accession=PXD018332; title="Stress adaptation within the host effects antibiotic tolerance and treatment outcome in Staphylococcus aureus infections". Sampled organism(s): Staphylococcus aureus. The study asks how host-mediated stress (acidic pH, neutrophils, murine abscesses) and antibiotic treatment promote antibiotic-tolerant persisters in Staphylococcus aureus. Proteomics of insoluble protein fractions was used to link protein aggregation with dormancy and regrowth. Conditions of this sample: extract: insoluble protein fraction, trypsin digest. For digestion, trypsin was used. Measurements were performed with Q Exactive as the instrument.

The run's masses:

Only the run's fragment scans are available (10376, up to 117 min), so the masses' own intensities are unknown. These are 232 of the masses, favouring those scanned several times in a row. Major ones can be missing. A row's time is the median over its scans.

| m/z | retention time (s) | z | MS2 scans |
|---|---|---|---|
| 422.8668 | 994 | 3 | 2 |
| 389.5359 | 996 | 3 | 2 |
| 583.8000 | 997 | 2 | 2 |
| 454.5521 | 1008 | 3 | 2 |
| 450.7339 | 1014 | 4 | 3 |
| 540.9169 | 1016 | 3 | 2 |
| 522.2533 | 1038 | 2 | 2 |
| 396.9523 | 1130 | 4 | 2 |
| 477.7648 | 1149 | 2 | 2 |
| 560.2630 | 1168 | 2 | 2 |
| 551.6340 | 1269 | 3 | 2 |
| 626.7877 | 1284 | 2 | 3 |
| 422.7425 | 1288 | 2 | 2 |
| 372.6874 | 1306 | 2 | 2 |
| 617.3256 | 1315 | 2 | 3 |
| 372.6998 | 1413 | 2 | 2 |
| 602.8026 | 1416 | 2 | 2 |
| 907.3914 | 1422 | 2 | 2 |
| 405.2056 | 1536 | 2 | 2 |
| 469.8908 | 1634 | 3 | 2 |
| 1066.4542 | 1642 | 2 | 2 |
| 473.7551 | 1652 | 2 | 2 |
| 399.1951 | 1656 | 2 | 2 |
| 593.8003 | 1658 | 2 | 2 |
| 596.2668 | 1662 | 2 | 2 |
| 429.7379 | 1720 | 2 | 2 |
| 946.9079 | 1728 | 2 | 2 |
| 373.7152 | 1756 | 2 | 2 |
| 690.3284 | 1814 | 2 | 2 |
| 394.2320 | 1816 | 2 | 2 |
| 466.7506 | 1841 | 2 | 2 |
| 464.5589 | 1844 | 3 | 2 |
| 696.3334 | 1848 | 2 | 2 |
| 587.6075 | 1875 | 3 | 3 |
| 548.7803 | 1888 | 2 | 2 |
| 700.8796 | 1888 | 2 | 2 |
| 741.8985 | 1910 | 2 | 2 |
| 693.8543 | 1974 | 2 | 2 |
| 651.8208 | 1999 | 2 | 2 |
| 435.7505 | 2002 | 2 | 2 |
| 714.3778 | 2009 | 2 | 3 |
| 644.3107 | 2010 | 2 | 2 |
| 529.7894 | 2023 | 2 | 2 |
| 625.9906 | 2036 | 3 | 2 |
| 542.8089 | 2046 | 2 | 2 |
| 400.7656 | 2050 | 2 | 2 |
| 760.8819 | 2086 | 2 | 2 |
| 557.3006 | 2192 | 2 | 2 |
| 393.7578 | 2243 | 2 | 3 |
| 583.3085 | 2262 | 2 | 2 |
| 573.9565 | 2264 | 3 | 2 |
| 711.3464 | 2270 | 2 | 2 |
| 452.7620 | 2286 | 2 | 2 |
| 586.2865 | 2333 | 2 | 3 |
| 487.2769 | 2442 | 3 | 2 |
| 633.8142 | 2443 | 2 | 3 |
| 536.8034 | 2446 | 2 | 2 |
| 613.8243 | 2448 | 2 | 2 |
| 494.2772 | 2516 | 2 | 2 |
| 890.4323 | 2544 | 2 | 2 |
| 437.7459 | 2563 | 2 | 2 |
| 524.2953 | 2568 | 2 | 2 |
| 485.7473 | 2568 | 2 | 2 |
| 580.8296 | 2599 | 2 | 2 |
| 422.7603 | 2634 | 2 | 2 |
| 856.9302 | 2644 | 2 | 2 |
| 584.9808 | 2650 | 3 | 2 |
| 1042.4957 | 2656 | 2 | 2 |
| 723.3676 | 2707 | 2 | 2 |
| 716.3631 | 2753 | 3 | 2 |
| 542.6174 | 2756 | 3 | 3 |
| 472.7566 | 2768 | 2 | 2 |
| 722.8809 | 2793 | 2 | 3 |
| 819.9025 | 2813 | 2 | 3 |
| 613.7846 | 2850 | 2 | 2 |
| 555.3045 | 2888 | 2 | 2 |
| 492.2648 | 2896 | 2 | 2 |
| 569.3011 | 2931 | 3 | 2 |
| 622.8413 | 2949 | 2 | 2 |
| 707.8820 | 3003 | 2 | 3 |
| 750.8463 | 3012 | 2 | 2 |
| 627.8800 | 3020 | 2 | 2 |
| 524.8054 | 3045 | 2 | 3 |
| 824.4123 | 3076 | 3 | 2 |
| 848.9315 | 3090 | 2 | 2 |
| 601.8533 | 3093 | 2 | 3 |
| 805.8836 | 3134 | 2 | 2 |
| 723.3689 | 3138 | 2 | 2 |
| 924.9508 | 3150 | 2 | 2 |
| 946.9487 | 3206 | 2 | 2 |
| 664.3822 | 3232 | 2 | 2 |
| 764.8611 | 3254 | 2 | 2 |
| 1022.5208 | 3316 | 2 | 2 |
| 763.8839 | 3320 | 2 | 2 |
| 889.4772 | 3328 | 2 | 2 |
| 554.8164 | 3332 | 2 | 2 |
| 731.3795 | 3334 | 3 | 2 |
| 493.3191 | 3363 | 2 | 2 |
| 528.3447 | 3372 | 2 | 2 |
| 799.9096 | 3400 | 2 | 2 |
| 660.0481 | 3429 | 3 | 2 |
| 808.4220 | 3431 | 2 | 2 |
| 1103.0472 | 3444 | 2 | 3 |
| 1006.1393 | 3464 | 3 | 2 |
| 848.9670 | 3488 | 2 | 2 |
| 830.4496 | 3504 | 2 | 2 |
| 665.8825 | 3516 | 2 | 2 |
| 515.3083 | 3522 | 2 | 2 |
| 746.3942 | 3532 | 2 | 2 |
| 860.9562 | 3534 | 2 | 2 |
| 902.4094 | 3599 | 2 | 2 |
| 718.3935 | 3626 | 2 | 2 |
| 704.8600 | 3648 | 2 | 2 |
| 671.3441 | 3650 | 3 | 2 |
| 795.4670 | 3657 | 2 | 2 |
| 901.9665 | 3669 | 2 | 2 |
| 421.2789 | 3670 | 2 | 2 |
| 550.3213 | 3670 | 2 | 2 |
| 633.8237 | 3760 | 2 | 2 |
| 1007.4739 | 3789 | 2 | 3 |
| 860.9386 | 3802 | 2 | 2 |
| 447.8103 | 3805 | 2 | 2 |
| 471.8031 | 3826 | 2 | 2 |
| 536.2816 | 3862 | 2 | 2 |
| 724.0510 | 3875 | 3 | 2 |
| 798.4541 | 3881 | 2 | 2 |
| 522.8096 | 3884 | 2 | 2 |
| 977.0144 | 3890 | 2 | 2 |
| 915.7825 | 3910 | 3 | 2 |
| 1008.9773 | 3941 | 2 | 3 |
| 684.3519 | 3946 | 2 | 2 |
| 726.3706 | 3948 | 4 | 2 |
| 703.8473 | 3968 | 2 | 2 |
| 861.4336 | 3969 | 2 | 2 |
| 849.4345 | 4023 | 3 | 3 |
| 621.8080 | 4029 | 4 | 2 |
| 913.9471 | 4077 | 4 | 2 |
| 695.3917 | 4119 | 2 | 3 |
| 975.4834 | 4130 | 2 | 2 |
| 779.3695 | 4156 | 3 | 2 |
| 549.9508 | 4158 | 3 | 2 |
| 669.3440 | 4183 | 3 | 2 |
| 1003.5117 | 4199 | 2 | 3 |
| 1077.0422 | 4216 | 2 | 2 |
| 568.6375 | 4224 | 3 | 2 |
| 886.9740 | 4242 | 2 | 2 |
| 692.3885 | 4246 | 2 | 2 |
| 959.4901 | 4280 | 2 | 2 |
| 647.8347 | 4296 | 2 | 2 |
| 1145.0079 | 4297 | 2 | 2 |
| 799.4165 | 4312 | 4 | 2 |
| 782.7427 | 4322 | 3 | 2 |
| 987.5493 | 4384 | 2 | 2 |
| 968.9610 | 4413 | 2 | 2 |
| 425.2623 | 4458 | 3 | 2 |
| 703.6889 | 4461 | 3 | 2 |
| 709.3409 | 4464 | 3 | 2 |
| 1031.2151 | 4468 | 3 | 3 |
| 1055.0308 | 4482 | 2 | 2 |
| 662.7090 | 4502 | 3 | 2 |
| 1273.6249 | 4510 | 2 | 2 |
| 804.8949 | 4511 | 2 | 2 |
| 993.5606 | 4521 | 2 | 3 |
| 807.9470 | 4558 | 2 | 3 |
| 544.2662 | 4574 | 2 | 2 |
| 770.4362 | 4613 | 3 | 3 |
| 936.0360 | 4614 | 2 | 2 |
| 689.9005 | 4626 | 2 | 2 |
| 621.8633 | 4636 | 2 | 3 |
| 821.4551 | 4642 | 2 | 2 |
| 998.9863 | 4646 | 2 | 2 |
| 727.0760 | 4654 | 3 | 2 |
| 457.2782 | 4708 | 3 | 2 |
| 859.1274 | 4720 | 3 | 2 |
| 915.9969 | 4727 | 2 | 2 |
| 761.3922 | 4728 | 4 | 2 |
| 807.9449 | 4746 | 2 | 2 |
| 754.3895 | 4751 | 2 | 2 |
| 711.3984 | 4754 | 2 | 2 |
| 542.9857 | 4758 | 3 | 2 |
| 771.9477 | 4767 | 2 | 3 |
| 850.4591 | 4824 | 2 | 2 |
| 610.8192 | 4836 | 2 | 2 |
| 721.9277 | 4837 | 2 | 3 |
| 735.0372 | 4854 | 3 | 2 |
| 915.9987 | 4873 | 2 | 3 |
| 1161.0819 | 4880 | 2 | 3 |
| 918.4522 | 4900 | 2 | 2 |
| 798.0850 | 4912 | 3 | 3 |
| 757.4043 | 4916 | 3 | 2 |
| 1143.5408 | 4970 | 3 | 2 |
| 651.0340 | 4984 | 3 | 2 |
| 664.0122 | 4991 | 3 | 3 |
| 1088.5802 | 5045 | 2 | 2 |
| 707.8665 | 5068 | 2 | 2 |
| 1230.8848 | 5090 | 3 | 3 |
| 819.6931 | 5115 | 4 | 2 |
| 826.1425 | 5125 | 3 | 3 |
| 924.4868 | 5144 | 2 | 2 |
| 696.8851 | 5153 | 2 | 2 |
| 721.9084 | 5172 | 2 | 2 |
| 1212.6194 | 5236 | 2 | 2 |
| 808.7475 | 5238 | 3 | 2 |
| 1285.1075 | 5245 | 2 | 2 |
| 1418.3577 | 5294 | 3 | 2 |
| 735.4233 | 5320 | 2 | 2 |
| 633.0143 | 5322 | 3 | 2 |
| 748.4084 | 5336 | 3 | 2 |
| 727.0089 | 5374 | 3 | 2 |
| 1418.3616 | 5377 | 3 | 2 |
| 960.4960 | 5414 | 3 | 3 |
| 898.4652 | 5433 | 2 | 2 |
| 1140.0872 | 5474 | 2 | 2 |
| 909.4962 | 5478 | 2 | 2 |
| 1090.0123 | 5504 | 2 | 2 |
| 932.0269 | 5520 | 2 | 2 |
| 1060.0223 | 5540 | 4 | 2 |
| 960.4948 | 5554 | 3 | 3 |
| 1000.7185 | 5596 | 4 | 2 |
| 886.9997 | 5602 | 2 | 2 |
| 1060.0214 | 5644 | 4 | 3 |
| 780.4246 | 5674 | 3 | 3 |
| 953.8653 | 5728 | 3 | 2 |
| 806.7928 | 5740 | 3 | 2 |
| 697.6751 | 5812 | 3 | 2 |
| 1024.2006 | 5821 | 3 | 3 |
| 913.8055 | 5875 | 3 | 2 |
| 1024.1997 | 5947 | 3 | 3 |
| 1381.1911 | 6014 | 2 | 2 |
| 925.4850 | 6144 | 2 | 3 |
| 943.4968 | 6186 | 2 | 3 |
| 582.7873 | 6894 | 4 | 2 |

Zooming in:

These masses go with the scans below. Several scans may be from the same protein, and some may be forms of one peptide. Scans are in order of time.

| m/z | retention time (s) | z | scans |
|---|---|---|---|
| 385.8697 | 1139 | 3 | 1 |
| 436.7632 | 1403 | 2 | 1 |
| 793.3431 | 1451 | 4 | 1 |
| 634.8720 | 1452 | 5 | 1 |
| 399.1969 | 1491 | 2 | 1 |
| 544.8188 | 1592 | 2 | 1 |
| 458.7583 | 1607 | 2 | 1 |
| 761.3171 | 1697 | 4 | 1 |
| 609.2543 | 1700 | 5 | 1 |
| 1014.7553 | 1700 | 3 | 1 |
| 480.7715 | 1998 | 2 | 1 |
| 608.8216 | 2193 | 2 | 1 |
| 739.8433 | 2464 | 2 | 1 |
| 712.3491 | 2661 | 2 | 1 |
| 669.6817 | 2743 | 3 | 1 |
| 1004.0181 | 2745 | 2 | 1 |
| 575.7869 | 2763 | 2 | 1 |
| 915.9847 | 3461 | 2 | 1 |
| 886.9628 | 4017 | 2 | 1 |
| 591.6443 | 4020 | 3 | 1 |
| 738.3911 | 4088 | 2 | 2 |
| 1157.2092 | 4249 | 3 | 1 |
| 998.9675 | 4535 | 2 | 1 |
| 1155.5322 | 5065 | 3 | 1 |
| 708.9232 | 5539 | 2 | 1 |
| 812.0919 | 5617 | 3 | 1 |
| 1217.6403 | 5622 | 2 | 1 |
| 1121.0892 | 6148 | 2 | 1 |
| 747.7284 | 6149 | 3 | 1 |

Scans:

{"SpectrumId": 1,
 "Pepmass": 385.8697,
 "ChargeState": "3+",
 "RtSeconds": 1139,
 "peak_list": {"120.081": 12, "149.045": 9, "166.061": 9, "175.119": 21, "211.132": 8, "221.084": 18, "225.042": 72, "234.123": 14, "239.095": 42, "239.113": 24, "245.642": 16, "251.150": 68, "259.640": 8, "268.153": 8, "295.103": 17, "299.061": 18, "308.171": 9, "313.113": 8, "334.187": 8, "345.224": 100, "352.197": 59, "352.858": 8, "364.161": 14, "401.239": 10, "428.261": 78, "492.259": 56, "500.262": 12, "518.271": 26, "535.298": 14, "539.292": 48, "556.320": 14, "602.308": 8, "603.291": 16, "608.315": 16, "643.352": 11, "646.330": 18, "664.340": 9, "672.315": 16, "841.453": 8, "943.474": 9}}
Peptide: IHTPSQM(ox)GIR, very high
Source protein: Cell division protein FtsA (ftsA, P63764)
Fragment matches: {"y3": 345.22, "y4-CH4SO": 428.26, "b2": 251.15, "b3": 352.20, "y4": 492.26, "b5-H2O": 518.27, "internal HT": 239.11, "y1": 175.12, "b6-H2O": 646.33, "y5-NH3": 603.29, "y5-CH4SO": 556.32, "y6-CH4SO": 643.35, "b6": 664.34, "b5-H2O(2+)": 259.64, "y8-CH4SO": 841.45, "b3-H2O": 334.19}

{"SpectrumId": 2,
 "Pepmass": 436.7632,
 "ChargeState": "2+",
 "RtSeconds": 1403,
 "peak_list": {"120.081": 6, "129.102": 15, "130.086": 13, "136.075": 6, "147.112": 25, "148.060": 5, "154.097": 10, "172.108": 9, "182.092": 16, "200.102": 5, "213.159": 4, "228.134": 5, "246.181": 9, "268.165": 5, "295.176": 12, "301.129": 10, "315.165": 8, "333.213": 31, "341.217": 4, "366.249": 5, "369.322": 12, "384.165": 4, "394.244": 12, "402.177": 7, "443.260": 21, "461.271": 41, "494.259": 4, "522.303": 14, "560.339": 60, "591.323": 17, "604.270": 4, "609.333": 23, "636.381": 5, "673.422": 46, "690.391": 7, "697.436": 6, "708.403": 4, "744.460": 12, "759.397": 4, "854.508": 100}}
Peptide: QALVQSVK, very high
Source protein: Exported protein (SAMEA4552975_02418, A0AAN2D4W3)
Fragment matches: {"y5": 560.34, "y6": 673.42, "y4": 461.27, "y3": 333.21, "y1": 147.11, "b6-H2O": 609.33, "y4-H2O": 443.26, "b2-H2O": 182.09, "y1-H2O": 129.10, "b5-H2O": 522.30, "y1-NH3": 130.09, "b4-H2O": 394.24, "y7": 744.46, "b3-H2O": 295.18, "a2": 172.11, "y2": 246.18, "internal VQS": 315.17, "internal VQ": 228.13, "b2": 200.10, "b7-H2O": 708.40, "internal LVQ": 341.22, "internal LV": 213.16}

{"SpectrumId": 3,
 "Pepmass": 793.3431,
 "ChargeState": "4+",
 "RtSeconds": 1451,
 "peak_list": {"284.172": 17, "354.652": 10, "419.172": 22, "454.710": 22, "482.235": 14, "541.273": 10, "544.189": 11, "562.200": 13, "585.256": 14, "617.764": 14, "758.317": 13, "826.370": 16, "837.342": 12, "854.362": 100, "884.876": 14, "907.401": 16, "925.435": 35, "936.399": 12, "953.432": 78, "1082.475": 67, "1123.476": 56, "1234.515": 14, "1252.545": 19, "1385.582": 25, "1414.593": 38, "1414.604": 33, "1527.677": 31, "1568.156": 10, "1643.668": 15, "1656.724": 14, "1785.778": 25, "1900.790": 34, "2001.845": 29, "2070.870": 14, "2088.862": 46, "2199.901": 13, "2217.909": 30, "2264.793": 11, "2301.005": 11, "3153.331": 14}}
Peptide: KDTHENEVESTDEEIYQSEDNHQEHK, very high
Source protein: Cell division protein FtsA (ftsA, P63764)
Fragment matches: {"b7": 854.36, "b8": 953.43, "b9": 1082.48, "y9": 1123.48, "y17": 2088.86, "y11": 1414.59, "a8": 925.44, "y15": 1900.79, "y12": 1527.68, "y18": 2217.91, "y16": 2001.85, "b12": 1385.58, "y14": 1785.78, "b7-NH3(2+)": 419.17, "b11-H2O": 1252.55, "y2": 284.17, "a7": 826.37, "y7": 907.40, "b14": 1643.67, "y10-NH3": 1234.52, "y10-NH3(2+)": 617.76, "b4": 482.24, "y17-H2O": 2070.87, "y13": 1656.72, "y14-NH3(2+)": 884.88, "b10(2+)": 585.26, "y18-H2O": 2199.90, "b7-NH3": 837.34, "b8-NH3": 936.40, "b6-NH3(2+)": 354.65, "y4": 541.27}

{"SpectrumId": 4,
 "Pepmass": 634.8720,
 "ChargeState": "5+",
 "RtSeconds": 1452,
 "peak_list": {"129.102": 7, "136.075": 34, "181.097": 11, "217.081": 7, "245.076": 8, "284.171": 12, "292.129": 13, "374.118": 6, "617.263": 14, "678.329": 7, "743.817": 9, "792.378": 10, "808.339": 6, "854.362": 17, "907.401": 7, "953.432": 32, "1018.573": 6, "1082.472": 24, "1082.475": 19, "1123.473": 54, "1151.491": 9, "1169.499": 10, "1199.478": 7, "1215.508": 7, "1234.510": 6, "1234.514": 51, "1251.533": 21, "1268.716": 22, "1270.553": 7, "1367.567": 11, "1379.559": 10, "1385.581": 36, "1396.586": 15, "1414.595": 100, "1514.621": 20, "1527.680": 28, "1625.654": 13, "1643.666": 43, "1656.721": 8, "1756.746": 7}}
The same neutral mass as scan 3, at another charge and at about the same time. The peaks in common include that scan's b12, b14, y2, y7, y9, y11, y12 and y13.
Peptide: KDTHENEVESTDEEIYQSEDNHQEHK, very high
Source protein: Cell division protein FtsA (ftsA, P63764)
Fragment matches: {"y11": 1414.60, "y9": 1123.47, "b14": 1643.67, "b12": 1385.58, "imm(Y)": 136.08, "b8": 953.43, "y12": 1527.68, "y10": 1251.53, "b13": 1514.62, "b9": 1082.48, "b7": 854.36, "y11-H2O": 1396.59, "y10-H2O(2+)": 617.26, "internal YQ": 292.13, "b14-H2O": 1625.65, "y2": 284.17, "y4(3+)": 181.10, "b12-H2O": 1367.57, "b10": 1169.50, "b23(2+)": 1379.56, "y6": 792.38, "b10-H2O": 1151.49, "y13": 1656.72, "internal DE": 245.08, "b15": 1756.75, "internal DT": 217.08, "y7": 907.40, "y5": 678.33, "b11": 1270.55, "y1-H2O": 129.10, "internal DEE": 374.12, "y10-NH3": 1234.51}

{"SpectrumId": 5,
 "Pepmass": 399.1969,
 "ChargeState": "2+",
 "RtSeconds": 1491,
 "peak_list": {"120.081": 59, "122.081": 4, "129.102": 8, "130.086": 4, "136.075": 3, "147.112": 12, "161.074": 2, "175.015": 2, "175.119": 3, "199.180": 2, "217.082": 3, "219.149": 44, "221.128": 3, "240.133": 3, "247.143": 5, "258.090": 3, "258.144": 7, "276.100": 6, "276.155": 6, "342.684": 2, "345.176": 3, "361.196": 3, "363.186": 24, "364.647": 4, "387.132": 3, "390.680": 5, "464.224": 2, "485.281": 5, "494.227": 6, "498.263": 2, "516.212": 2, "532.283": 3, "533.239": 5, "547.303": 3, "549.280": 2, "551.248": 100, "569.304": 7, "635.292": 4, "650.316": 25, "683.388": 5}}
Peptide: FVGMSEK, very high
Source protein: Signal recognition particle protein (ffh, A0AA40JKP8)
Fragment matches: {"y5": 551.25, "imm(F)": 120.08, "a2": 219.15, "y6": 650.32, "y3": 363.19, "y1": 147.11, "y1-H2O": 129.10, "y2-H2O": 258.14, "y4": 494.23, "y2": 276.16, "internal GMS": 276.10, "parent-NH3(2+)": 390.68, "y5-H2O": 533.24, "b2": 247.14, "y1-NH3": 130.09, "internal SE": 217.08, "internal GMS-H2O": 258.09, "y3-H2O": 345.18}

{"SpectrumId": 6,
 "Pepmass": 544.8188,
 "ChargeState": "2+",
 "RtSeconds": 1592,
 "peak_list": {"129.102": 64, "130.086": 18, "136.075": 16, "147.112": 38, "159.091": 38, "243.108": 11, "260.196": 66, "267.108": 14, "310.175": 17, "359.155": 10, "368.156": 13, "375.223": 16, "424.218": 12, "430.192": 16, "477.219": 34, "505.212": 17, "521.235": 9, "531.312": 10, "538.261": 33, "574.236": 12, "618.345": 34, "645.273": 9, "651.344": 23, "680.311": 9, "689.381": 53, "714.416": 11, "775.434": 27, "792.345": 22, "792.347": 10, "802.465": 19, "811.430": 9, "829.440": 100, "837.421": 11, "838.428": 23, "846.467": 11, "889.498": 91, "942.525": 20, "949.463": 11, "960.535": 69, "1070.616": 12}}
Peptide: KASIASGVDIK, very high
Source protein: Cell division protein FtsA (ftsA, P63764)
Fragment matches: {"b9": 829.44, "y9": 889.50, "y10": 960.54, "y2": 260.20, "y1-H2O": 129.10, "y7": 689.38, "y1": 147.11, "y6": 618.35, "b10": 942.53, "y8": 802.47, "y1-NH3": 130.09, "y3": 375.22, "b8": 714.42, "internal SGVD": 359.16, "y5": 531.31, "b9-H2O": 811.43}

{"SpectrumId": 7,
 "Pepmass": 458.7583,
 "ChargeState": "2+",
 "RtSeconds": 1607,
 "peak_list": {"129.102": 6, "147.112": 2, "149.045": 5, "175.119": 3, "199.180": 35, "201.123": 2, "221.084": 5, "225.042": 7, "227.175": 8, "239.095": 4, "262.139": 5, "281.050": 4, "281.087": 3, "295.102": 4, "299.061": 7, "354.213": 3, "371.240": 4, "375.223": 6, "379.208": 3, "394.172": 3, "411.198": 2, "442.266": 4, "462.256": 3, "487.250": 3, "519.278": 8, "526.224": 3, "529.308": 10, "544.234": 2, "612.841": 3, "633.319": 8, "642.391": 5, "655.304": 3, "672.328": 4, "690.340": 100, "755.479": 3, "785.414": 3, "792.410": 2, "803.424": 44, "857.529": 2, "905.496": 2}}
Peptide: ILGNGSLDK, very high
Source protein: Large ribosomal subunit protein uL15 (rplO, P0A0F5)
Fragment matches: {"y7": 690.34, "y8": 803.42, "a2": 199.18, "b2": 227.18, "y5": 519.28, "y6": 633.32, "y3": 375.22, "y1-H2O": 129.10, "y2": 262.14, "y7-H2O": 672.33, "y4": 462.26, "y8-H2O": 785.41, "y1": 147.11, "internal SL": 201.12}

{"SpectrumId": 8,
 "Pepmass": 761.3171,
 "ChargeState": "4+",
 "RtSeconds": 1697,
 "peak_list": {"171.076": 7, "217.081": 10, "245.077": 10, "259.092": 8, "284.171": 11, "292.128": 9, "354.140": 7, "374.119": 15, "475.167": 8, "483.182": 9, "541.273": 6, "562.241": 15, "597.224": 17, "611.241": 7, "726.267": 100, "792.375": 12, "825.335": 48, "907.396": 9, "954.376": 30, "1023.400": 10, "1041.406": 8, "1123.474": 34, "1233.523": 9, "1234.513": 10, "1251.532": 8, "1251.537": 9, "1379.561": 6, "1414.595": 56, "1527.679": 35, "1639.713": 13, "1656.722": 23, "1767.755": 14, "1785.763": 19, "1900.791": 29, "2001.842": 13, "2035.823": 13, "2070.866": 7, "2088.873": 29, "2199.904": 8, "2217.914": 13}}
Compared with scan 4, the neutral mass is about 128.08 Da lighter. The peaks in common include scan 4's y2, y6, y7, y9, y10, y11, y12 and y13. Shifted by that mass: scan 4's b7 to 726.27 (b6 here), b8 to 825.34 (b7 here), b9 to 954.38 (b8 here), b10 to 1041.41 (b9 here).
Peptide: DTHENEVESTDEEIYQSEDNHQEHK, very high
Source protein: Cell division protein FtsA (ftsA, P63764)
Fragment matches: {"b6": 726.27, "y11": 1414.60, "b7": 825.34, "y12": 1527.68, "y9": 1123.47, "b8": 954.38, "y15": 1900.79, "y17": 2088.87, "y13": 1656.72, "y14": 1785.76, "b5": 597.22, "internal DEE": 374.12, "y9(2+)": 562.24, "y14-H2O": 1767.76, "y18": 2217.91, "y16": 2001.84, "y6": 792.38, "y2": 284.17, "b2": 217.08, "y10-NH3": 1234.51, "b9-H2O": 1023.40, "internal DE": 245.08, "y10-H2O": 1233.52, "y7": 907.40, "y10": 1251.54, "b4": 483.18, "internal YQ": 292.13, "b9": 1041.41, "y18-H2O": 2199.90, "internal EE": 259.09, "internal TDEE": 475.17, "b3": 354.14, "y17-H2O": 2070.87, "y4": 541.27}

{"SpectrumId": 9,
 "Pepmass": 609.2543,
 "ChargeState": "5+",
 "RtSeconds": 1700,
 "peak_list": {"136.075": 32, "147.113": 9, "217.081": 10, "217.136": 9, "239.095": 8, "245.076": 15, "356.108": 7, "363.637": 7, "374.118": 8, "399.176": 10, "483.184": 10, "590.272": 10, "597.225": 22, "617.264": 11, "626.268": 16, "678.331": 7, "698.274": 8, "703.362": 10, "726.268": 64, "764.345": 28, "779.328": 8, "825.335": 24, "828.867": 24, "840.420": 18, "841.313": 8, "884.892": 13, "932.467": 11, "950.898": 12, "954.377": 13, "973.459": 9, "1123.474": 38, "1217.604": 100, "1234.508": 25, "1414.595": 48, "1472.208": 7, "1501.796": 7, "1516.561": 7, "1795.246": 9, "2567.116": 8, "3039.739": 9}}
The same neutral mass as scan 8, in a different charge state and at about the same time. Recurring here: scan 8's b2, b4, b5, b6, b7, b8, y9 and y11.
Peptide: DTHENEVESTDEEIYQSEDNHQEHK, very high
Source protein: Cell division protein FtsA (ftsA, P63764)
Fragment matches: {"b6": 726.27, "y11": 1414.60, "y9": 1123.47, "imm(Y)": 136.08, "y12(2+)": 764.35, "y10-NH3": 1234.51, "b7": 825.34, "y13(2+)": 828.87, "b5": 597.23, "y10(2+)": 626.27, "internal DE": 245.08, "b8": 954.38, "y15(2+)": 950.90, "y10-H2O(2+)": 617.26, "b4": 483.18, "b2": 217.08, "y1": 147.11, "a6": 698.27, "internal DEE": 374.12, "b6(2+)": 363.64, "internal DEE-H2O": 356.11, "y5": 678.33}

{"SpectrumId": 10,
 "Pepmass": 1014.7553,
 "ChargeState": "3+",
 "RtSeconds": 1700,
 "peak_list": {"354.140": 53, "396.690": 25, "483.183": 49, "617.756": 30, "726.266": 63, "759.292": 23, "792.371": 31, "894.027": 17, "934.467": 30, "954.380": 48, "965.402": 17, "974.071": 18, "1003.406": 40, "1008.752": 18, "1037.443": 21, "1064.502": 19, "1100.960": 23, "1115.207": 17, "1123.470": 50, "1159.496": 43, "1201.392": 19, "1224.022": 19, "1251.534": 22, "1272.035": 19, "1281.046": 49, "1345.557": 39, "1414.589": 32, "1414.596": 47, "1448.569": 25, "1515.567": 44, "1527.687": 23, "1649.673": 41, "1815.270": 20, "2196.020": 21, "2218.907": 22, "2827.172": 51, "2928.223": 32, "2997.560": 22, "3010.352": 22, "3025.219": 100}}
Same neutral mass as scan 8, in a different charge state and at about the same time. The peaks in common include scan 8's b4, b6, b8, y6, y9, y10, y11 and y12.
Peptide: DTHENEVESTDEEIYQSEDNHQEHK, high
Source protein: Cell division protein FtsA (ftsA, P63764)
Fragment matches: {"b6": 726.27, "b3": 354.14, "y9": 1123.47, "b4": 483.18, "b8": 954.38, "y11": 1414.60, "b13": 1515.57, "y6": 792.37, "y10-NH3(2+)": 617.76, "b24(2+)": 1448.57, "y6(2+)": 396.69, "y12": 1527.69, "y10": 1251.53, "parent-H2O(3+)": 1008.75}

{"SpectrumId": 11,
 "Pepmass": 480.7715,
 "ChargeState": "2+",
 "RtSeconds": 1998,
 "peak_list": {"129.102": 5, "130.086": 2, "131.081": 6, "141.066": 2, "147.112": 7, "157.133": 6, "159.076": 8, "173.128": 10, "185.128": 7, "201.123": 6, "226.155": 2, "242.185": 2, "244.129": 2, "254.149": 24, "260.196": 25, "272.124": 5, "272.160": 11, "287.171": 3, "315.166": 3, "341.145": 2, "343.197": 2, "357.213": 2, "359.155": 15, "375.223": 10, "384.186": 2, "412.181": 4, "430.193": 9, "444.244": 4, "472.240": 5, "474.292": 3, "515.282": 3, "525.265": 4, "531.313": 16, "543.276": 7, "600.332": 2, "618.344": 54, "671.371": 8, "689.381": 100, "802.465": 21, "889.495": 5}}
Compared with scan 6, the neutral mass is about 128.09 Da lighter. Shared peaks include that scan's y1, y2, y3, y5, y6, y7, y8 and y9.
Peptide: ASIASGVDIK, very high
Source protein: Cell division protein FtsA (ftsA, P63764)
Fragment matches: {"y7": 689.38, "y6": 618.34, "y2": 260.20, "b3-H2O": 254.15, "y8": 802.47, "y5": 531.31, "internal SGVD": 359.16, "b3": 272.16, "y3": 375.22, "internal SI-CO": 173.13, "y7-H2O": 671.37, "b2": 159.08, "y1": 147.11, "internal IA": 185.13, "a2": 131.08, "internal SI": 201.12, "internal IA-CO": 157.13, "y9": 889.50, "y1-H2O": 129.10, "internal GVD": 272.12, "y4": 474.29, "internal ASGV": 315.17, "y1-NH3": 130.09, "y2-H2O": 242.19, "y3-H2O": 357.21, "b4": 343.20, "internal SGV": 244.13, "y6-H2O": 600.33, "b2-H2O": 141.07}

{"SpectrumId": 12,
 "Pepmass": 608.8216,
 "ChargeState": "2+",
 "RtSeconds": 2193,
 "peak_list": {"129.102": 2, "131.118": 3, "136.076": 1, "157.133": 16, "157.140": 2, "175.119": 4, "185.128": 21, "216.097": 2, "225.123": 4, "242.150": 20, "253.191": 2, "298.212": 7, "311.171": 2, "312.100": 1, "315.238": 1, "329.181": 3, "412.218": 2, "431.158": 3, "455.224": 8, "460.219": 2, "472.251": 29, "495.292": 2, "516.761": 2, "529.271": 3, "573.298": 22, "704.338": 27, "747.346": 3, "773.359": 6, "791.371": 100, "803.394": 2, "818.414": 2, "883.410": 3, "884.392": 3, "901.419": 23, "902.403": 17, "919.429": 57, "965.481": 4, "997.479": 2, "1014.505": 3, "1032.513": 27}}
Peptide: AIIQSMTPAER, very high
Source protein: Signal recognition particle protein (ffh, A0AA40JKP8)
Fragment matches: {"y7": 791.37, "y8": 919.43, "y4": 472.25, "y9": 1032.51, "y6": 704.34, "y8-H2O": 901.42, "y5": 573.30, "b2": 185.13, "internal IQ": 242.15, "y8-NH3": 902.40, "a2": 157.13, "y4-NH3": 455.22, "b3": 298.21, "y7-H2O": 773.36, "y1": 175.12, "y9-H2O": 1014.51, "internal IQS": 329.18, "y8(2+)": 460.22, "internal QS": 216.10, "internal IQS-H2O": 311.17, "y9(2+)": 516.76, "b5-H2O": 495.29}

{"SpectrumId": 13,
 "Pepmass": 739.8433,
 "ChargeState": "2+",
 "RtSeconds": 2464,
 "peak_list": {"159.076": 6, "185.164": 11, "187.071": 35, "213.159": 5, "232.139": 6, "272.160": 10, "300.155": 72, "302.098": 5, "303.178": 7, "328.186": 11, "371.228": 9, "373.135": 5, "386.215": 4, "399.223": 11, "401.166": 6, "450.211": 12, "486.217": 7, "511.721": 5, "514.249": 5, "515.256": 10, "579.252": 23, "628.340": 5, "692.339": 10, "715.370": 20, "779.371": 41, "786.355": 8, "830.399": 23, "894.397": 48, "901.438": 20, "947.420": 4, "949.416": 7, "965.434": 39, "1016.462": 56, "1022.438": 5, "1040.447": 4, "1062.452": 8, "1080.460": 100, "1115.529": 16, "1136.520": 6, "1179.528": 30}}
Peptide: GELVDADSIEM(ox)AGR, very high
Source protein: Cell division protein FtsA (ftsA, P63764)
Fragment matches: {"y10": 1080.46, "b3": 300.16, "y10-CH4SO": 1016.46, "y8": 894.40, "y7": 779.37, "y9": 965.43, "b2": 187.07, "y11": 1179.53, "y5": 579.25, "y8-CH4SO": 830.40, "y9-CH4SO": 901.44, "y7-CH4SO": 715.37, "y11-CH4SO": 1115.53, "y4": 450.21, "b4": 399.22, "internal LVD": 328.19, "internal LV-CO": 185.16, "y5-CH4SO": 515.26, "a3": 272.16, "y6": 692.34, "a4": 371.23, "y10-H2O": 1062.45, "y3": 303.18, "a2": 159.08, "y2": 232.14, "internal VDAD": 401.17, "y6-CH4SO": 628.34, "internal DAD": 302.10, "b5": 514.25, "internal LV": 213.16, "y4-CH4SO": 386.22, "y9-H2O": 947.42}

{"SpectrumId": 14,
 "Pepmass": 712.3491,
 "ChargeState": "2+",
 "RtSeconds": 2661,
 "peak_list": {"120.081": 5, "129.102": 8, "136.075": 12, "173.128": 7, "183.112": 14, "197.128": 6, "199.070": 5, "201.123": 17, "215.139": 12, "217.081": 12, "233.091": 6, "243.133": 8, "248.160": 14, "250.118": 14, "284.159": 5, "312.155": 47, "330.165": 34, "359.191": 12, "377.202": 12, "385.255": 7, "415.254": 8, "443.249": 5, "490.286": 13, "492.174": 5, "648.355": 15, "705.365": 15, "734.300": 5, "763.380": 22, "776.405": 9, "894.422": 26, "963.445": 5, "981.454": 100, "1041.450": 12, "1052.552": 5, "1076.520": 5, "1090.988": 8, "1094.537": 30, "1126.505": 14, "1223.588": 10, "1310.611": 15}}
Peptide: LSEISMDSAIETK, high
Source protein: Response regulator protein GraR (graR, Q932F1)
Fragment matches: {"y9": 981.45, "b3-H2O": 312.16, "b3": 330.17, "y10": 1094.54, "y8": 894.42, "y7": 763.38, "b2": 201.12, "y6": 648.36, "y12": 1310.61, "b2-H2O": 183.11, "y2": 248.16, "y4": 490.29, "y3-H2O": 359.19, "internal EI-CO": 215.14, "internal SE": 217.08, "y3": 377.20, "y11": 1223.59, "y1-H2O": 129.10, "a4": 415.25, "internal EI": 243.13, "a2": 173.13, "y9-H2O": 963.45, "internal SE-H2O": 199.07, "y10-H2O": 1076.52, "b4": 443.25}

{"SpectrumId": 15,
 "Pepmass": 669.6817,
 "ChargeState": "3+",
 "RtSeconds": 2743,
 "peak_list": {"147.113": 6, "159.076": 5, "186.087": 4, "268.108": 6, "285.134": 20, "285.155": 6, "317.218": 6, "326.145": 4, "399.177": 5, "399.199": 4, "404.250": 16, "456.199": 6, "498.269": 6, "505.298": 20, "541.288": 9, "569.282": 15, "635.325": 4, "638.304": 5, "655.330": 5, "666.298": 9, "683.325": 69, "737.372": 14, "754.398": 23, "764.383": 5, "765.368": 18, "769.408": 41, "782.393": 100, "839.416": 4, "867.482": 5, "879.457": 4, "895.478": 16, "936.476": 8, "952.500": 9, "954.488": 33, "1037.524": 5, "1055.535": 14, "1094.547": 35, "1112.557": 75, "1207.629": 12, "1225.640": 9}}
Peptide: FHNGINVIGTGQTYTSGIK, very high
Source protein: Cell division protein FtsA (ftsA, P63764)
Fragment matches: {"b7": 782.39, "y11": 1112.56, "b6": 683.33, "y7": 769.41, "y11-H2O": 1094.55, "y9": 954.49, "a7": 754.40, "y5": 505.30, "b2": 285.13, "b7-NH3": 765.37, "b8": 895.48, "y4": 404.25, "b5": 569.28, "y10": 1055.54, "y12-H2O": 1207.63, "a5": 541.29, "b6-NH3": 666.30, "b9": 952.50, "y12": 1225.64, "y9-H2O": 936.48, "y3": 317.22, "b4": 456.20, "y1": 147.11, "internal NGI": 285.16, "a6": 655.33, "y10-H2O": 1037.52, "b3": 399.18, "internal GT": 159.08, "b7-H2O": 764.38, "a8": 867.48, "internal GQ": 186.09, "y8-H2O": 879.46, "internal NGIN": 399.20}

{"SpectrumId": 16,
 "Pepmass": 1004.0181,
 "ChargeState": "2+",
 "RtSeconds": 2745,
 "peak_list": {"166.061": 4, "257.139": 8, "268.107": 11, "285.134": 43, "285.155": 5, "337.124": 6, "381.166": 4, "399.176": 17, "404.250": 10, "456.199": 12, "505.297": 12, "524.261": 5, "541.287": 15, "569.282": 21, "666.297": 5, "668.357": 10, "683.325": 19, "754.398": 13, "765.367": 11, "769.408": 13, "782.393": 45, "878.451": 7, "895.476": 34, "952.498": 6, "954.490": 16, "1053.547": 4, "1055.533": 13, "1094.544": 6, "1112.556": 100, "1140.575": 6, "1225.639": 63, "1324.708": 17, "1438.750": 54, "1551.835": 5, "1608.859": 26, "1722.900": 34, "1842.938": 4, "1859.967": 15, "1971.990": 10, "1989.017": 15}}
Same neutral mass as scan 15, at another charge and at about the same time. Shared peaks include scan 15's b9, y4, y5, y7, y9, y10, y11 and y12.
Peptide: FHNGINVIGTGQTYTSGIK, very high
Source protein: Cell division protein FtsA (ftsA, P63764)
Fragment matches: {"y11": 1112.56, "y12": 1225.64, "y14": 1438.75, "b7": 782.39, "b2": 285.13, "y17": 1722.90, "b8": 895.48, "y16": 1608.86, "b5": 569.28, "b6": 683.33, "y13": 1324.71, "b3": 399.18, "y9": 954.49, "y18": 1859.97, "a5": 541.29, "y7": 769.41, "a7": 754.40, "y10": 1055.53, "b4": 456.20, "y5": 505.30, "b7-NH3": 765.37, "y4": 404.25, "y6": 668.36, "a2": 257.14, "b8-NH3": 878.45, "y11-H2O": 1094.54, "b9": 952.50, "b6-NH3": 666.30, "internal NGI": 285.16, "y15": 1551.84, "b3-H2O": 381.17, "b10": 1053.55}

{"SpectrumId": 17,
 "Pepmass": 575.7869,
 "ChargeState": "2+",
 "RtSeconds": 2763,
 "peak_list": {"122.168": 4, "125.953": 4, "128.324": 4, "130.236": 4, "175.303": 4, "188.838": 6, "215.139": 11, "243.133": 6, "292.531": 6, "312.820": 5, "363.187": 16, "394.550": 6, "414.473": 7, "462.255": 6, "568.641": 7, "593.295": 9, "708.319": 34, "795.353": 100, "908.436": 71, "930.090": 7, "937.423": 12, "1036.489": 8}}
Peptide: ELLSDMVSEK, very high
Source protein: Cell division protein FtsA (ftsA, P63764)
Fragment matches: {"y7": 795.35, "y8": 908.44, "y6": 708.32, "y3": 363.19, "a2": 215.14, "y5": 593.30, "b2": 243.13, "y4": 462.26}

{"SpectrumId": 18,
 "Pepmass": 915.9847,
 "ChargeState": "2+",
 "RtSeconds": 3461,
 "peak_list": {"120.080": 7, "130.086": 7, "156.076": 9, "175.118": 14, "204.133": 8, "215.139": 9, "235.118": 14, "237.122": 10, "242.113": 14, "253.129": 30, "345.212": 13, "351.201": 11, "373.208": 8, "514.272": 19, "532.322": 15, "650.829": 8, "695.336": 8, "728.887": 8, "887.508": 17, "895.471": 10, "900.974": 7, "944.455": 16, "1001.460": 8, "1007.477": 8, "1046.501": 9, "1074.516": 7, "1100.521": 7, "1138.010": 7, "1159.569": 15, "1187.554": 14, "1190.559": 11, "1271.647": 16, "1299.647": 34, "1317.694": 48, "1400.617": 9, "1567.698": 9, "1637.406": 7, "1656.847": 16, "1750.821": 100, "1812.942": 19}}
Peptide: SGGGVRPGFEGGQLPLFR, high
Source protein: Large ribosomal subunit protein uL15 (rplO, P0A0F5)
Fragment matches: {"y12": 1317.69, "b14": 1299.65, "b6": 514.27, "y8": 887.51, "b10": 944.46, "a14": 1271.65, "b17": 1656.85, "y4": 532.32, "y1": 175.12, "y13-NH3(2+)": 728.89, "y12-NH3(2+)": 650.83, "imm(F)": 120.08}

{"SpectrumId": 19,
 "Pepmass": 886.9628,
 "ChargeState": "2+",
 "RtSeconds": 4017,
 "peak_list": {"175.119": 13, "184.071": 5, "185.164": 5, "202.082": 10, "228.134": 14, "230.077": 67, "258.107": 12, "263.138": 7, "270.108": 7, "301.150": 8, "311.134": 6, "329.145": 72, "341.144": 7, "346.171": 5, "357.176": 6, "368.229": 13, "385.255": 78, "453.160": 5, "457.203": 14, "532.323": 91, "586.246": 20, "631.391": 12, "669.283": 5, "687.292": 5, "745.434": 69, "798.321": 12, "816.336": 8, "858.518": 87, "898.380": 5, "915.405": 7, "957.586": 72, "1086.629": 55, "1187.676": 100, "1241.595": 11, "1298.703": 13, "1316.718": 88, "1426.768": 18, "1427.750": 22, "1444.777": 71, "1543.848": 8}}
Peptide: NDVQETEVINVFPIR, very high
Source protein: Cell division protein FtsA (ftsA, P63764)
Fragment matches: {"y10": 1187.68, "y4": 532.32, "y11": 1316.72, "y7": 858.52, "y3": 385.26, "b3": 329.15, "y8": 957.59, "y12": 1444.78, "y6": 745.43, "b2": 230.08, "y9": 1086.63, "y12-NH3": 1427.75, "b5": 586.25, "y12-H2O": 1426.77, "internal VQ": 228.13, "b4": 457.20, "y11-H2O": 1298.70, "y1": 175.12, "y3-NH3": 368.23, "b7-H2O": 798.32, "y5": 631.39, "internal QE": 258.11, "b11": 1241.60, "a2": 202.08, "y13": 1543.85, "a3": 301.15, "b7": 816.34, "b8": 915.41, "internal VQE": 357.18, "b3-H2O": 311.13, "b6-H2O": 669.28, "b8-NH3": 898.38, "b6": 687.29}

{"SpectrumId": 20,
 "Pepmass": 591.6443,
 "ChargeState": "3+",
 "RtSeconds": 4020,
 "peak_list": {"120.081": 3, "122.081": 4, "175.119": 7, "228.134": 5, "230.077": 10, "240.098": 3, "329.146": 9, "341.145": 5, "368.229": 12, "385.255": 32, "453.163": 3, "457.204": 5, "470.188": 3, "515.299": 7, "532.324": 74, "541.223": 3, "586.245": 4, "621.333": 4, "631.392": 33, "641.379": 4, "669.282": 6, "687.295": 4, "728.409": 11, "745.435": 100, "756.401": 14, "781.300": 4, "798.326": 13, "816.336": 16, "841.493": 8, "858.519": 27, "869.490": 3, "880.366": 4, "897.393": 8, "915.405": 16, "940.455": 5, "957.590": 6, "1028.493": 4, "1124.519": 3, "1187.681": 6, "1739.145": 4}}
Same neutral mass as scan 19, at another charge and at about the same time. Shared peaks include that scan's y1, y3, y4, y5, y6, y7, y8 and y10.
Peptide: NDVQETEVINVFPIR, very high
Source protein: Cell division protein FtsA (ftsA, P63764)
Fragment matches: {"y6": 745.44, "y4": 532.32, "y5": 631.39, "y3": 385.26, "y7": 858.52, "b8": 915.41, "b7": 816.34, "b7-H2O": 798.33, "y3-NH3": 368.23, "y6-NH3": 728.41, "b2": 230.08, "b3": 329.15, "b8-H2O": 897.39, "y7-NH3": 841.49, "y1": 175.12, "y4-NH3": 515.30, "y10": 1187.68, "b6-H2O": 669.28, "y8": 957.59, "internal VQ": 228.13, "b4": 457.20, "b5": 586.25, "b9": 1028.49, "b6": 687.30, "b10-H2O": 1124.52, "imm(F)": 120.08}

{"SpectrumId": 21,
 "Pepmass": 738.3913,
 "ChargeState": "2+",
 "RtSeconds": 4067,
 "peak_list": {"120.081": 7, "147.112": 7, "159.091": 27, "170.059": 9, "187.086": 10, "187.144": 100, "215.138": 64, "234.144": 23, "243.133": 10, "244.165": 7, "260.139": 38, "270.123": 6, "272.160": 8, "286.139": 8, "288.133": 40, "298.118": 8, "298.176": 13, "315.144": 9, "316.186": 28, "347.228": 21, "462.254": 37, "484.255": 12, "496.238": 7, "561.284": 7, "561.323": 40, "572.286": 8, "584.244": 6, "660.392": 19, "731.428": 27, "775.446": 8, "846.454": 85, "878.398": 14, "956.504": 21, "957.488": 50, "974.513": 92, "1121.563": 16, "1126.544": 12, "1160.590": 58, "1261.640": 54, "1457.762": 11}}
Peptide: TLTWQDAVVDLSK, very high
Source protein: Response regulator protein GraR (graR, Q932F1)
Fragment matches: {"a2": 187.14, "y9": 974.51, "y8": 846.45, "b2": 215.14, "y10": 1160.59, "y11": 1261.64, "y9-NH3": 957.49, "y5": 561.32, "internal TW": 288.13, "internal TW-CO": 260.14, "y4": 462.25, "b3": 316.19, "imm(W)": 159.09, "y7": 731.43, "y2": 234.14, "y9-H2O": 956.50, "y3": 347.23, "y6": 660.39, "b3-H2O": 298.18, "b4-H2O": 484.26, "internal WQ": 315.14, "y10-NH3(2+)": 572.29, "internal DAV": 286.14, "y1": 147.11, "internal TW-H2O": 270.12}

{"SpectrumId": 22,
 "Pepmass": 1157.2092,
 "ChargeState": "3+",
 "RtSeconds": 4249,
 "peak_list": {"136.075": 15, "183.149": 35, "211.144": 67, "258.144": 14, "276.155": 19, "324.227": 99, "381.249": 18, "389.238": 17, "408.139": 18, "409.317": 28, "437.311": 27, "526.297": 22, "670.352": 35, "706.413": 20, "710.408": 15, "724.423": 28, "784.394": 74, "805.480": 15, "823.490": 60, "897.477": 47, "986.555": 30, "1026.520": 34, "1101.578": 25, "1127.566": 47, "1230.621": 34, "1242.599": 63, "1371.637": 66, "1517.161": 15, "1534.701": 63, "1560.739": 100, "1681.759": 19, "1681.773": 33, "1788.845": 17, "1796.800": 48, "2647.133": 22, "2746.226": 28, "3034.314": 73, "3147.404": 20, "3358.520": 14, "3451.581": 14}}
Peptide: LPIIGTEVYDESNEIDFYEDTEINGSHIEK, high; alternatively PLIIGTEVYDESNEIDFYEDTEINGSHIEK, very low
The peaks leave doubt about the order of one residue pair.
Source protein: Cell division protein FtsA (ftsA, P63764)
Fragment matches, taking the likeliest candidate: {"b14": 1560.74, "b3": 324.23, "y7": 784.39, "b2": 211.14, "y12": 1371.64, "y13": 1534.70, "y11": 1242.60, "b8": 823.49, "y15": 1796.80, "y10": 1127.57, "y8": 897.48, "a2": 183.15, "y6": 670.35, "y9": 1026.52, "b11": 1230.62, "y14": 1681.77, "b9": 986.56, "a4": 409.32, "b7": 724.42, "b4": 437.31, "b10": 1101.58, "y22": 2647.13, "y4": 526.30, "b7-H2O": 706.41, "y2": 276.16, "internal YDE": 408.14, "internal PIIG": 381.25, "b16": 1788.85, "y3": 389.24, "b8-H2O": 805.48, "y26(2+)": 1517.16, "imm(Y)": 136.08, "y2-H2O": 258.14}

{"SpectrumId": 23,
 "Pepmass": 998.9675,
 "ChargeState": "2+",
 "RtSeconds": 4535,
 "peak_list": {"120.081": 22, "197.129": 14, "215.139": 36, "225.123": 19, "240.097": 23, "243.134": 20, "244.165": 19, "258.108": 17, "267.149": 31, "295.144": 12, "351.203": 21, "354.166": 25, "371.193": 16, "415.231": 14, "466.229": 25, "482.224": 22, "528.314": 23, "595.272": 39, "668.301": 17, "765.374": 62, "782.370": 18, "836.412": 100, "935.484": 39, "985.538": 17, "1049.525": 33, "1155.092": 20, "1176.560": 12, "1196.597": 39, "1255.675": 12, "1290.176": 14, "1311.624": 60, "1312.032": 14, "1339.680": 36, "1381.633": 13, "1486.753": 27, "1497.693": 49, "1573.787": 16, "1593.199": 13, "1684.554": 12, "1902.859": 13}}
Peptide: ELEQWDFNVAGIEDFGK, very high
Source protein: Response regulator protein GraR (graR, Q932F1)
Fragment matches: {"y8": 836.41, "y7": 765.37, "y12": 1311.62, "y13": 1497.69, "y5": 595.27, "y9": 935.48, "y11": 1196.60, "a2": 215.14, "y10": 1049.53, "b3-H2O": 354.17, "y4": 466.23, "internal EQ-H2O": 240.10, "imm(F)": 120.08, "b4-H2O": 482.22, "y3": 351.20, "b2": 243.13, "b2-H2O": 225.12, "internal EQ": 258.11, "b5-H2O": 668.30, "internal LEQ": 371.19}

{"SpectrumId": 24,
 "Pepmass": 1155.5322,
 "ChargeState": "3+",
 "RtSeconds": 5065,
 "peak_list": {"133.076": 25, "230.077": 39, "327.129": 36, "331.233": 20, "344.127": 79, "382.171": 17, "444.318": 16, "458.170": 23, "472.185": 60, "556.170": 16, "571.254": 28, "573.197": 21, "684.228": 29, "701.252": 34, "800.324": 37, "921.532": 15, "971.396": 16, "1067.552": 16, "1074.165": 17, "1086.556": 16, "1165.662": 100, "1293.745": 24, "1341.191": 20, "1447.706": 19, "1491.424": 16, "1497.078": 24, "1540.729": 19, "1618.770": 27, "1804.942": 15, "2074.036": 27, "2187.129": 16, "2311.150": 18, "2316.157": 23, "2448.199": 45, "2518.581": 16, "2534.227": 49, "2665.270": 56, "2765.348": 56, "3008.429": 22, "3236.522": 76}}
Peptide: DNPMDQVMSMELGADDYMQKPFYTNVLIAK, very high
Source protein: Response regulator protein GraR (graR, Q932F1)
Fragment matches: {"y10": 1165.66, "internal PMD": 344.13, "internal PMDQ": 472.19, "y23": 2665.27, "y22": 2534.23, "b2": 230.08, "b7": 800.32, "b3": 327.13, "b6": 701.25, "b6-NH3": 684.23, "internal PMDQV": 571.25, "y18": 2074.04, "y11": 1293.75, "b4": 458.17, "y20": 2316.16, "b5": 573.20, "y3": 331.23, "y19": 2187.13, "y4": 444.32, "b5-NH3": 556.17, "y8": 921.53}

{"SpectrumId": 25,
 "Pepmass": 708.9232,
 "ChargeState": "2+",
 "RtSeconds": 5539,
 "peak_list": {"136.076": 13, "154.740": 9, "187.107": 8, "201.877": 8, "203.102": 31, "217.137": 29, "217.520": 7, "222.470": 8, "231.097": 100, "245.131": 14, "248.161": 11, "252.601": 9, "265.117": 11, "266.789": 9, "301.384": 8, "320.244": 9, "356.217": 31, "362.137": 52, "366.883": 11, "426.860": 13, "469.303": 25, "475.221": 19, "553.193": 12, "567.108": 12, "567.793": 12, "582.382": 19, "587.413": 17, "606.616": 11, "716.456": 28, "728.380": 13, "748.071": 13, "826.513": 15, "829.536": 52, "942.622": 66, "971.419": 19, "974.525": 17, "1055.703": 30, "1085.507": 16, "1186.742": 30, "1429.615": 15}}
Peptide: TEMIILEILITK, very high
Source protein: Response regulator protein GraR (graR, Q932F1)
Fragment matches: {"b2": 231.10, "y8": 942.62, "y7": 829.54, "b3": 362.14, "internal ILE": 356.22, "a2": 203.10, "y10": 1186.74, "y9": 1055.70, "internal MI-CO": 217.14, "y6": 716.46, "internal IILE": 469.30, "b4": 475.22, "y5": 587.41, "internal MI": 245.13, "y2": 248.16}

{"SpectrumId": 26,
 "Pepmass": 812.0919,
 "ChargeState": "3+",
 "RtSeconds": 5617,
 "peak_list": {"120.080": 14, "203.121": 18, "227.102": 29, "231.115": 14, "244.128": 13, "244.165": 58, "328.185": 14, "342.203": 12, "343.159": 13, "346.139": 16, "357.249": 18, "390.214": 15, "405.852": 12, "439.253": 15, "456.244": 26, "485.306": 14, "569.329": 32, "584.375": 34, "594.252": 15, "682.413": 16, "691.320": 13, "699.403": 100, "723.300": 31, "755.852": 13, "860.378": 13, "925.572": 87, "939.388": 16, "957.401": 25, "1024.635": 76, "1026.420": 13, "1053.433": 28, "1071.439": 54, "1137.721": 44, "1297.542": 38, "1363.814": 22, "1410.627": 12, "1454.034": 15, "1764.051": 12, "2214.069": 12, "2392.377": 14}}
Peptide: VMDTFESFNPEIVILDVQLPK, very high
Source protein: Response regulator protein GraR (graR, Q932F1)
Fragment matches: {"y6": 699.40, "y8": 925.57, "y9": 1024.64, "y2": 244.17, "b9": 1071.44, "y10": 1137.72, "b11": 1297.54, "y5": 584.38, "b6": 723.30, "internal PE": 227.10, "b9-H2O": 1053.43, "internal LDVQ": 456.24, "b8": 957.40, "y12": 1363.81, "a2": 203.12, "y3": 357.25, "y12(2+)": 682.41, "b3": 346.14, "b8-H2O": 939.39, "b5": 594.25, "internal PEIV": 439.25, "internal LDV": 328.19, "b2": 231.12, "y4": 485.31, "imm(F)": 120.08, "internal DVQ": 343.16, "b12": 1410.63, "internal EIV": 342.20}

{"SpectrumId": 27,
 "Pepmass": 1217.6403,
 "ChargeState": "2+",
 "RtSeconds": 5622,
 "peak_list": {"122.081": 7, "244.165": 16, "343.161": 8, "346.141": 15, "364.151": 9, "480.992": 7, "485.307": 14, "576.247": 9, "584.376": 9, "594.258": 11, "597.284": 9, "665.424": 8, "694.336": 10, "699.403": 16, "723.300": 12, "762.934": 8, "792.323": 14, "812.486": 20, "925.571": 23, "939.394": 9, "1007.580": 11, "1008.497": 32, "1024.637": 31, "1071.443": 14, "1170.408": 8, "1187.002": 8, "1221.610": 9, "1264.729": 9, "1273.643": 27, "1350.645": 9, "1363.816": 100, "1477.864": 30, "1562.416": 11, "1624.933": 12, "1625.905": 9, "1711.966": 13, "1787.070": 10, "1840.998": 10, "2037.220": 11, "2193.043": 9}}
The same neutral mass as scan 26, at another charge and at about the same time. Recurring here: that scan's b9, y2, y4, y5, y6, y8, y9 and y12.
Peptide: VMDTFESFNPEIVILDVQLPK, high
Source protein: Response regulator protein GraR (graR, Q932F1)
Fragment matches: {"y12": 1363.82, "y9": 1024.64, "y13": 1477.86, "y8": 925.57, "y7": 812.49, "y6": 699.40, "y2": 244.17, "b3": 346.14, "y4": 485.31, "b7-H2O": 792.32, "b9": 1071.44, "y15": 1711.97, "y14": 1624.93, "b6": 723.30, "b5": 594.26, "y16": 1841.00, "internal DTF": 364.15, "y5": 584.38, "b5-H2O": 576.25, "b8-H2O": 939.39, "internal DVQ": 343.16, "internal PEIVIL": 665.42}

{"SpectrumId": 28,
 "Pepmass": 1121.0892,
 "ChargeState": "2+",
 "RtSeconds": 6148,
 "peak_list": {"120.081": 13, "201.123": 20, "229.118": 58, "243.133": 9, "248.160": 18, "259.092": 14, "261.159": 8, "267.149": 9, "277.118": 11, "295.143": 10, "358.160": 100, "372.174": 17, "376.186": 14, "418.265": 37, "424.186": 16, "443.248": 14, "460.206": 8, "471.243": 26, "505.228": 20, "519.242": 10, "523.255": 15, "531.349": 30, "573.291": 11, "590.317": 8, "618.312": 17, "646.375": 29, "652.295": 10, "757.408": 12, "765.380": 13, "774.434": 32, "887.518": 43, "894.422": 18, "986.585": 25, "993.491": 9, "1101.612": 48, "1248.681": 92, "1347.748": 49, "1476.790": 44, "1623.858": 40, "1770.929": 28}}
Peptide: VEEIFFEVFDVLQDLGLTK, very high
Source protein: Cell division protein FtsA (ftsA, P63764)
Fragment matches: {"b3": 358.16, "y11": 1248.68, "b2": 229.12, "y12": 1347.75, "y10": 1101.61, "y13": 1476.79, "y8": 887.52, "y14": 1623.86, "y4": 418.27, "y7": 774.43, "y5": 531.35, "y6": 646.38, "y15": 1770.93, "b4": 471.24, "y9": 986.59, "a2": 201.12, "b7": 894.42, "y2": 248.16, "b5": 618.31, "internal EEI": 372.17, "internal FFE": 424.19, "internal FFEV": 523.26, "internal EE": 259.09, "a4": 443.25, "internal FEV": 376.19, "b6": 765.38, "imm(F)": 120.08, "y7-NH3": 757.41, "internal FE": 277.12, "internal EEIF": 519.24, "internal FF": 295.14, "internal EI": 243.13, "b8": 993.49, "internal FF-CO": 267.15, "a5": 590.32, "internal IF": 261.16}

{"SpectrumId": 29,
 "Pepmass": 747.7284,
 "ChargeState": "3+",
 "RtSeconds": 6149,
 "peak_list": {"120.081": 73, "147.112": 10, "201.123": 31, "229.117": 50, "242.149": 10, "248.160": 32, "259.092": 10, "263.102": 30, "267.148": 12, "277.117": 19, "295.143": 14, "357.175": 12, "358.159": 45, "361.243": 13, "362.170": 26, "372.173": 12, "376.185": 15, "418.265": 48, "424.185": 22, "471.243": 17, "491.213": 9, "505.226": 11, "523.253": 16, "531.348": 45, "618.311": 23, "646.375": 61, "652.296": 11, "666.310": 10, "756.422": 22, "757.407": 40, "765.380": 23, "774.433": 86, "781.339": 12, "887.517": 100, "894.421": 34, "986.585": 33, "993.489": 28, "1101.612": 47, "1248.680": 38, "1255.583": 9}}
The same neutral mass as scan 28, at another charge and at about the same time. Recurring here: scan 28's y4, y5, y6, y7, y8, y9, y10 and y11.
Peptide: VEEIFFEVFDVLQDLGLTK, very high
Source protein: Cell division protein FtsA (ftsA, P63764)
Fragment matches: {"y8": 887.52, "y7": 774.43, "imm(F)": 120.08, "y6": 646.38, "b2": 229.12, "y4": 418.27, "y10": 1101.61, "y5": 531.35, "b3": 358.16, "y7-NH3": 757.41, "y11": 1248.68, "b7": 894.42, "y9": 986.59, "y2": 248.16, "a2": 201.12, "internal FD": 263.10, "b8": 993.49, "internal VFD": 362.17, "b6": 765.38, "b5": 618.31, "internal FFE": 424.19, "y7-H2O": 756.42, "internal FE": 277.12, "b4": 471.24, "internal FFEV": 523.25, "internal FEV": 376.19, "internal FF": 295.14, "y3": 361.24, "internal LQD": 357.18, "internal EEI": 372.17, "internal FF-CO": 267.15, "internal LQ": 242.15, "y1": 147.11, "internal EE": 259.09, "b10": 1255.58, "internal EVFD": 491.21}

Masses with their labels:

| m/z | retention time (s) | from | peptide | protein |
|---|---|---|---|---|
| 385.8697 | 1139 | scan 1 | IHTPSQM(ox)GIR | ftsA |
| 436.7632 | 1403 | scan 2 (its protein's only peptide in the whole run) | QALVQSVK | Exported protein (A0AAN2D4W3) (rests on one peptide) |
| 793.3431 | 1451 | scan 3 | KDTHENEVESTDEEIYQSEDNHQEHK | ftsA |
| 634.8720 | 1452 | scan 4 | KDTHENEVESTDEEIYQSEDNHQEHK | ftsA |
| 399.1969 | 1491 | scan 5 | FVGMSEK | ffh |
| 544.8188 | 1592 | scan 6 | KASIASGVDIK | ftsA |
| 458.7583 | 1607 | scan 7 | ILGNGSLDK | rplO |
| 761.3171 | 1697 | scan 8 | DTHENEVESTDEEIYQSEDNHQEHK | ftsA |
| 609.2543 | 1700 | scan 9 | DTHENEVESTDEEIYQSEDNHQEHK | ftsA |
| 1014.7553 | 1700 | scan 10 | DTHENEVESTDEEIYQSEDNHQEHK | ftsA |
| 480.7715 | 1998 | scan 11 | ASIASGVDIK | ftsA |
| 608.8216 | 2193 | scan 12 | AIIQSMTPAER | ffh |
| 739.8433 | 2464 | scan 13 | GELVDADSIEM(ox)AGR | ftsA |
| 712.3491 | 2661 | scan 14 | LSEISMDSAIETK | graR |
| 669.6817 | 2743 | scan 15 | FHNGINVIGTGQTYTSGIK | ftsA |
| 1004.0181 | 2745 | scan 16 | FHNGINVIGTGQTYTSGIK | ftsA |
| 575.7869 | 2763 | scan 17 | ELLSDMVSEK | ftsA |
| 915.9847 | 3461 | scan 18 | SGGGVRPGFEGGQLPLFR | rplO |
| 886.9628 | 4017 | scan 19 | NDVQETEVINVFPIR | ftsA |
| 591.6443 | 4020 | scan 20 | NDVQETEVINVFPIR | ftsA |
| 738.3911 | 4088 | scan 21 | TLTWQDAVVDLSK | graR |
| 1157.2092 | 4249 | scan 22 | LPIIGTEVYDESNEIDFYEDTEINGSHIEK | ftsA |
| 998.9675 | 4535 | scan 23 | ELEQWDFNVAGIEDFGK | graR |
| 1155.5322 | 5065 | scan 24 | DNPMDQVMSMELGADDYMQKPFYTNVLIAK | graR |
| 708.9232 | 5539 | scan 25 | TEMIILEILITK | graR |
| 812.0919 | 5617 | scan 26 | VMDTFESFNPEIVILDVQLPK | graR |
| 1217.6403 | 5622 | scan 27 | VMDTFESFNPEIVILDVQLPK | graR |
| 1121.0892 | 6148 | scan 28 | VEEIFFEVFDVLQDLGLTK | ftsA |
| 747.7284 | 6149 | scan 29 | VEEIFFEVFDVLQDLGLTK | ftsA |

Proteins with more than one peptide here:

- Scans 1, 3, 4, 6, 8, 9, 10, 11, 13, 15, 16, 17, 19, 20, 22, 28 and 29: 11 peptides of Cell division protein FtsA (ftsA, P63764). These scans cover residues 24-42, 62-72, 78-107, 116-130, 220-233, 297-315, 334-343, 346-355 and 418-443 of its 470 residues.
- Scans 5 and 12: 2 peptides of Signal recognition particle protein (ffh, A0AA40JKP8). These scans cover residues 273-279 and 378-388 of its 455 residues.
- Scans 7 and 18: 2 peptides of Large ribosomal subunit protein uL15 (rplO, P0A0F5). These scans cover residues 42-59 and 111-119 of its 146 residues.
- Scans 14, 21, 23, 24, 25, 26 and 27: 6 peptides of Response regulator protein GraR (graR, Q932F1). These scans cover residues 19-56, 81-110, 128-140, 155-166 and 203-215 of its 224 residues.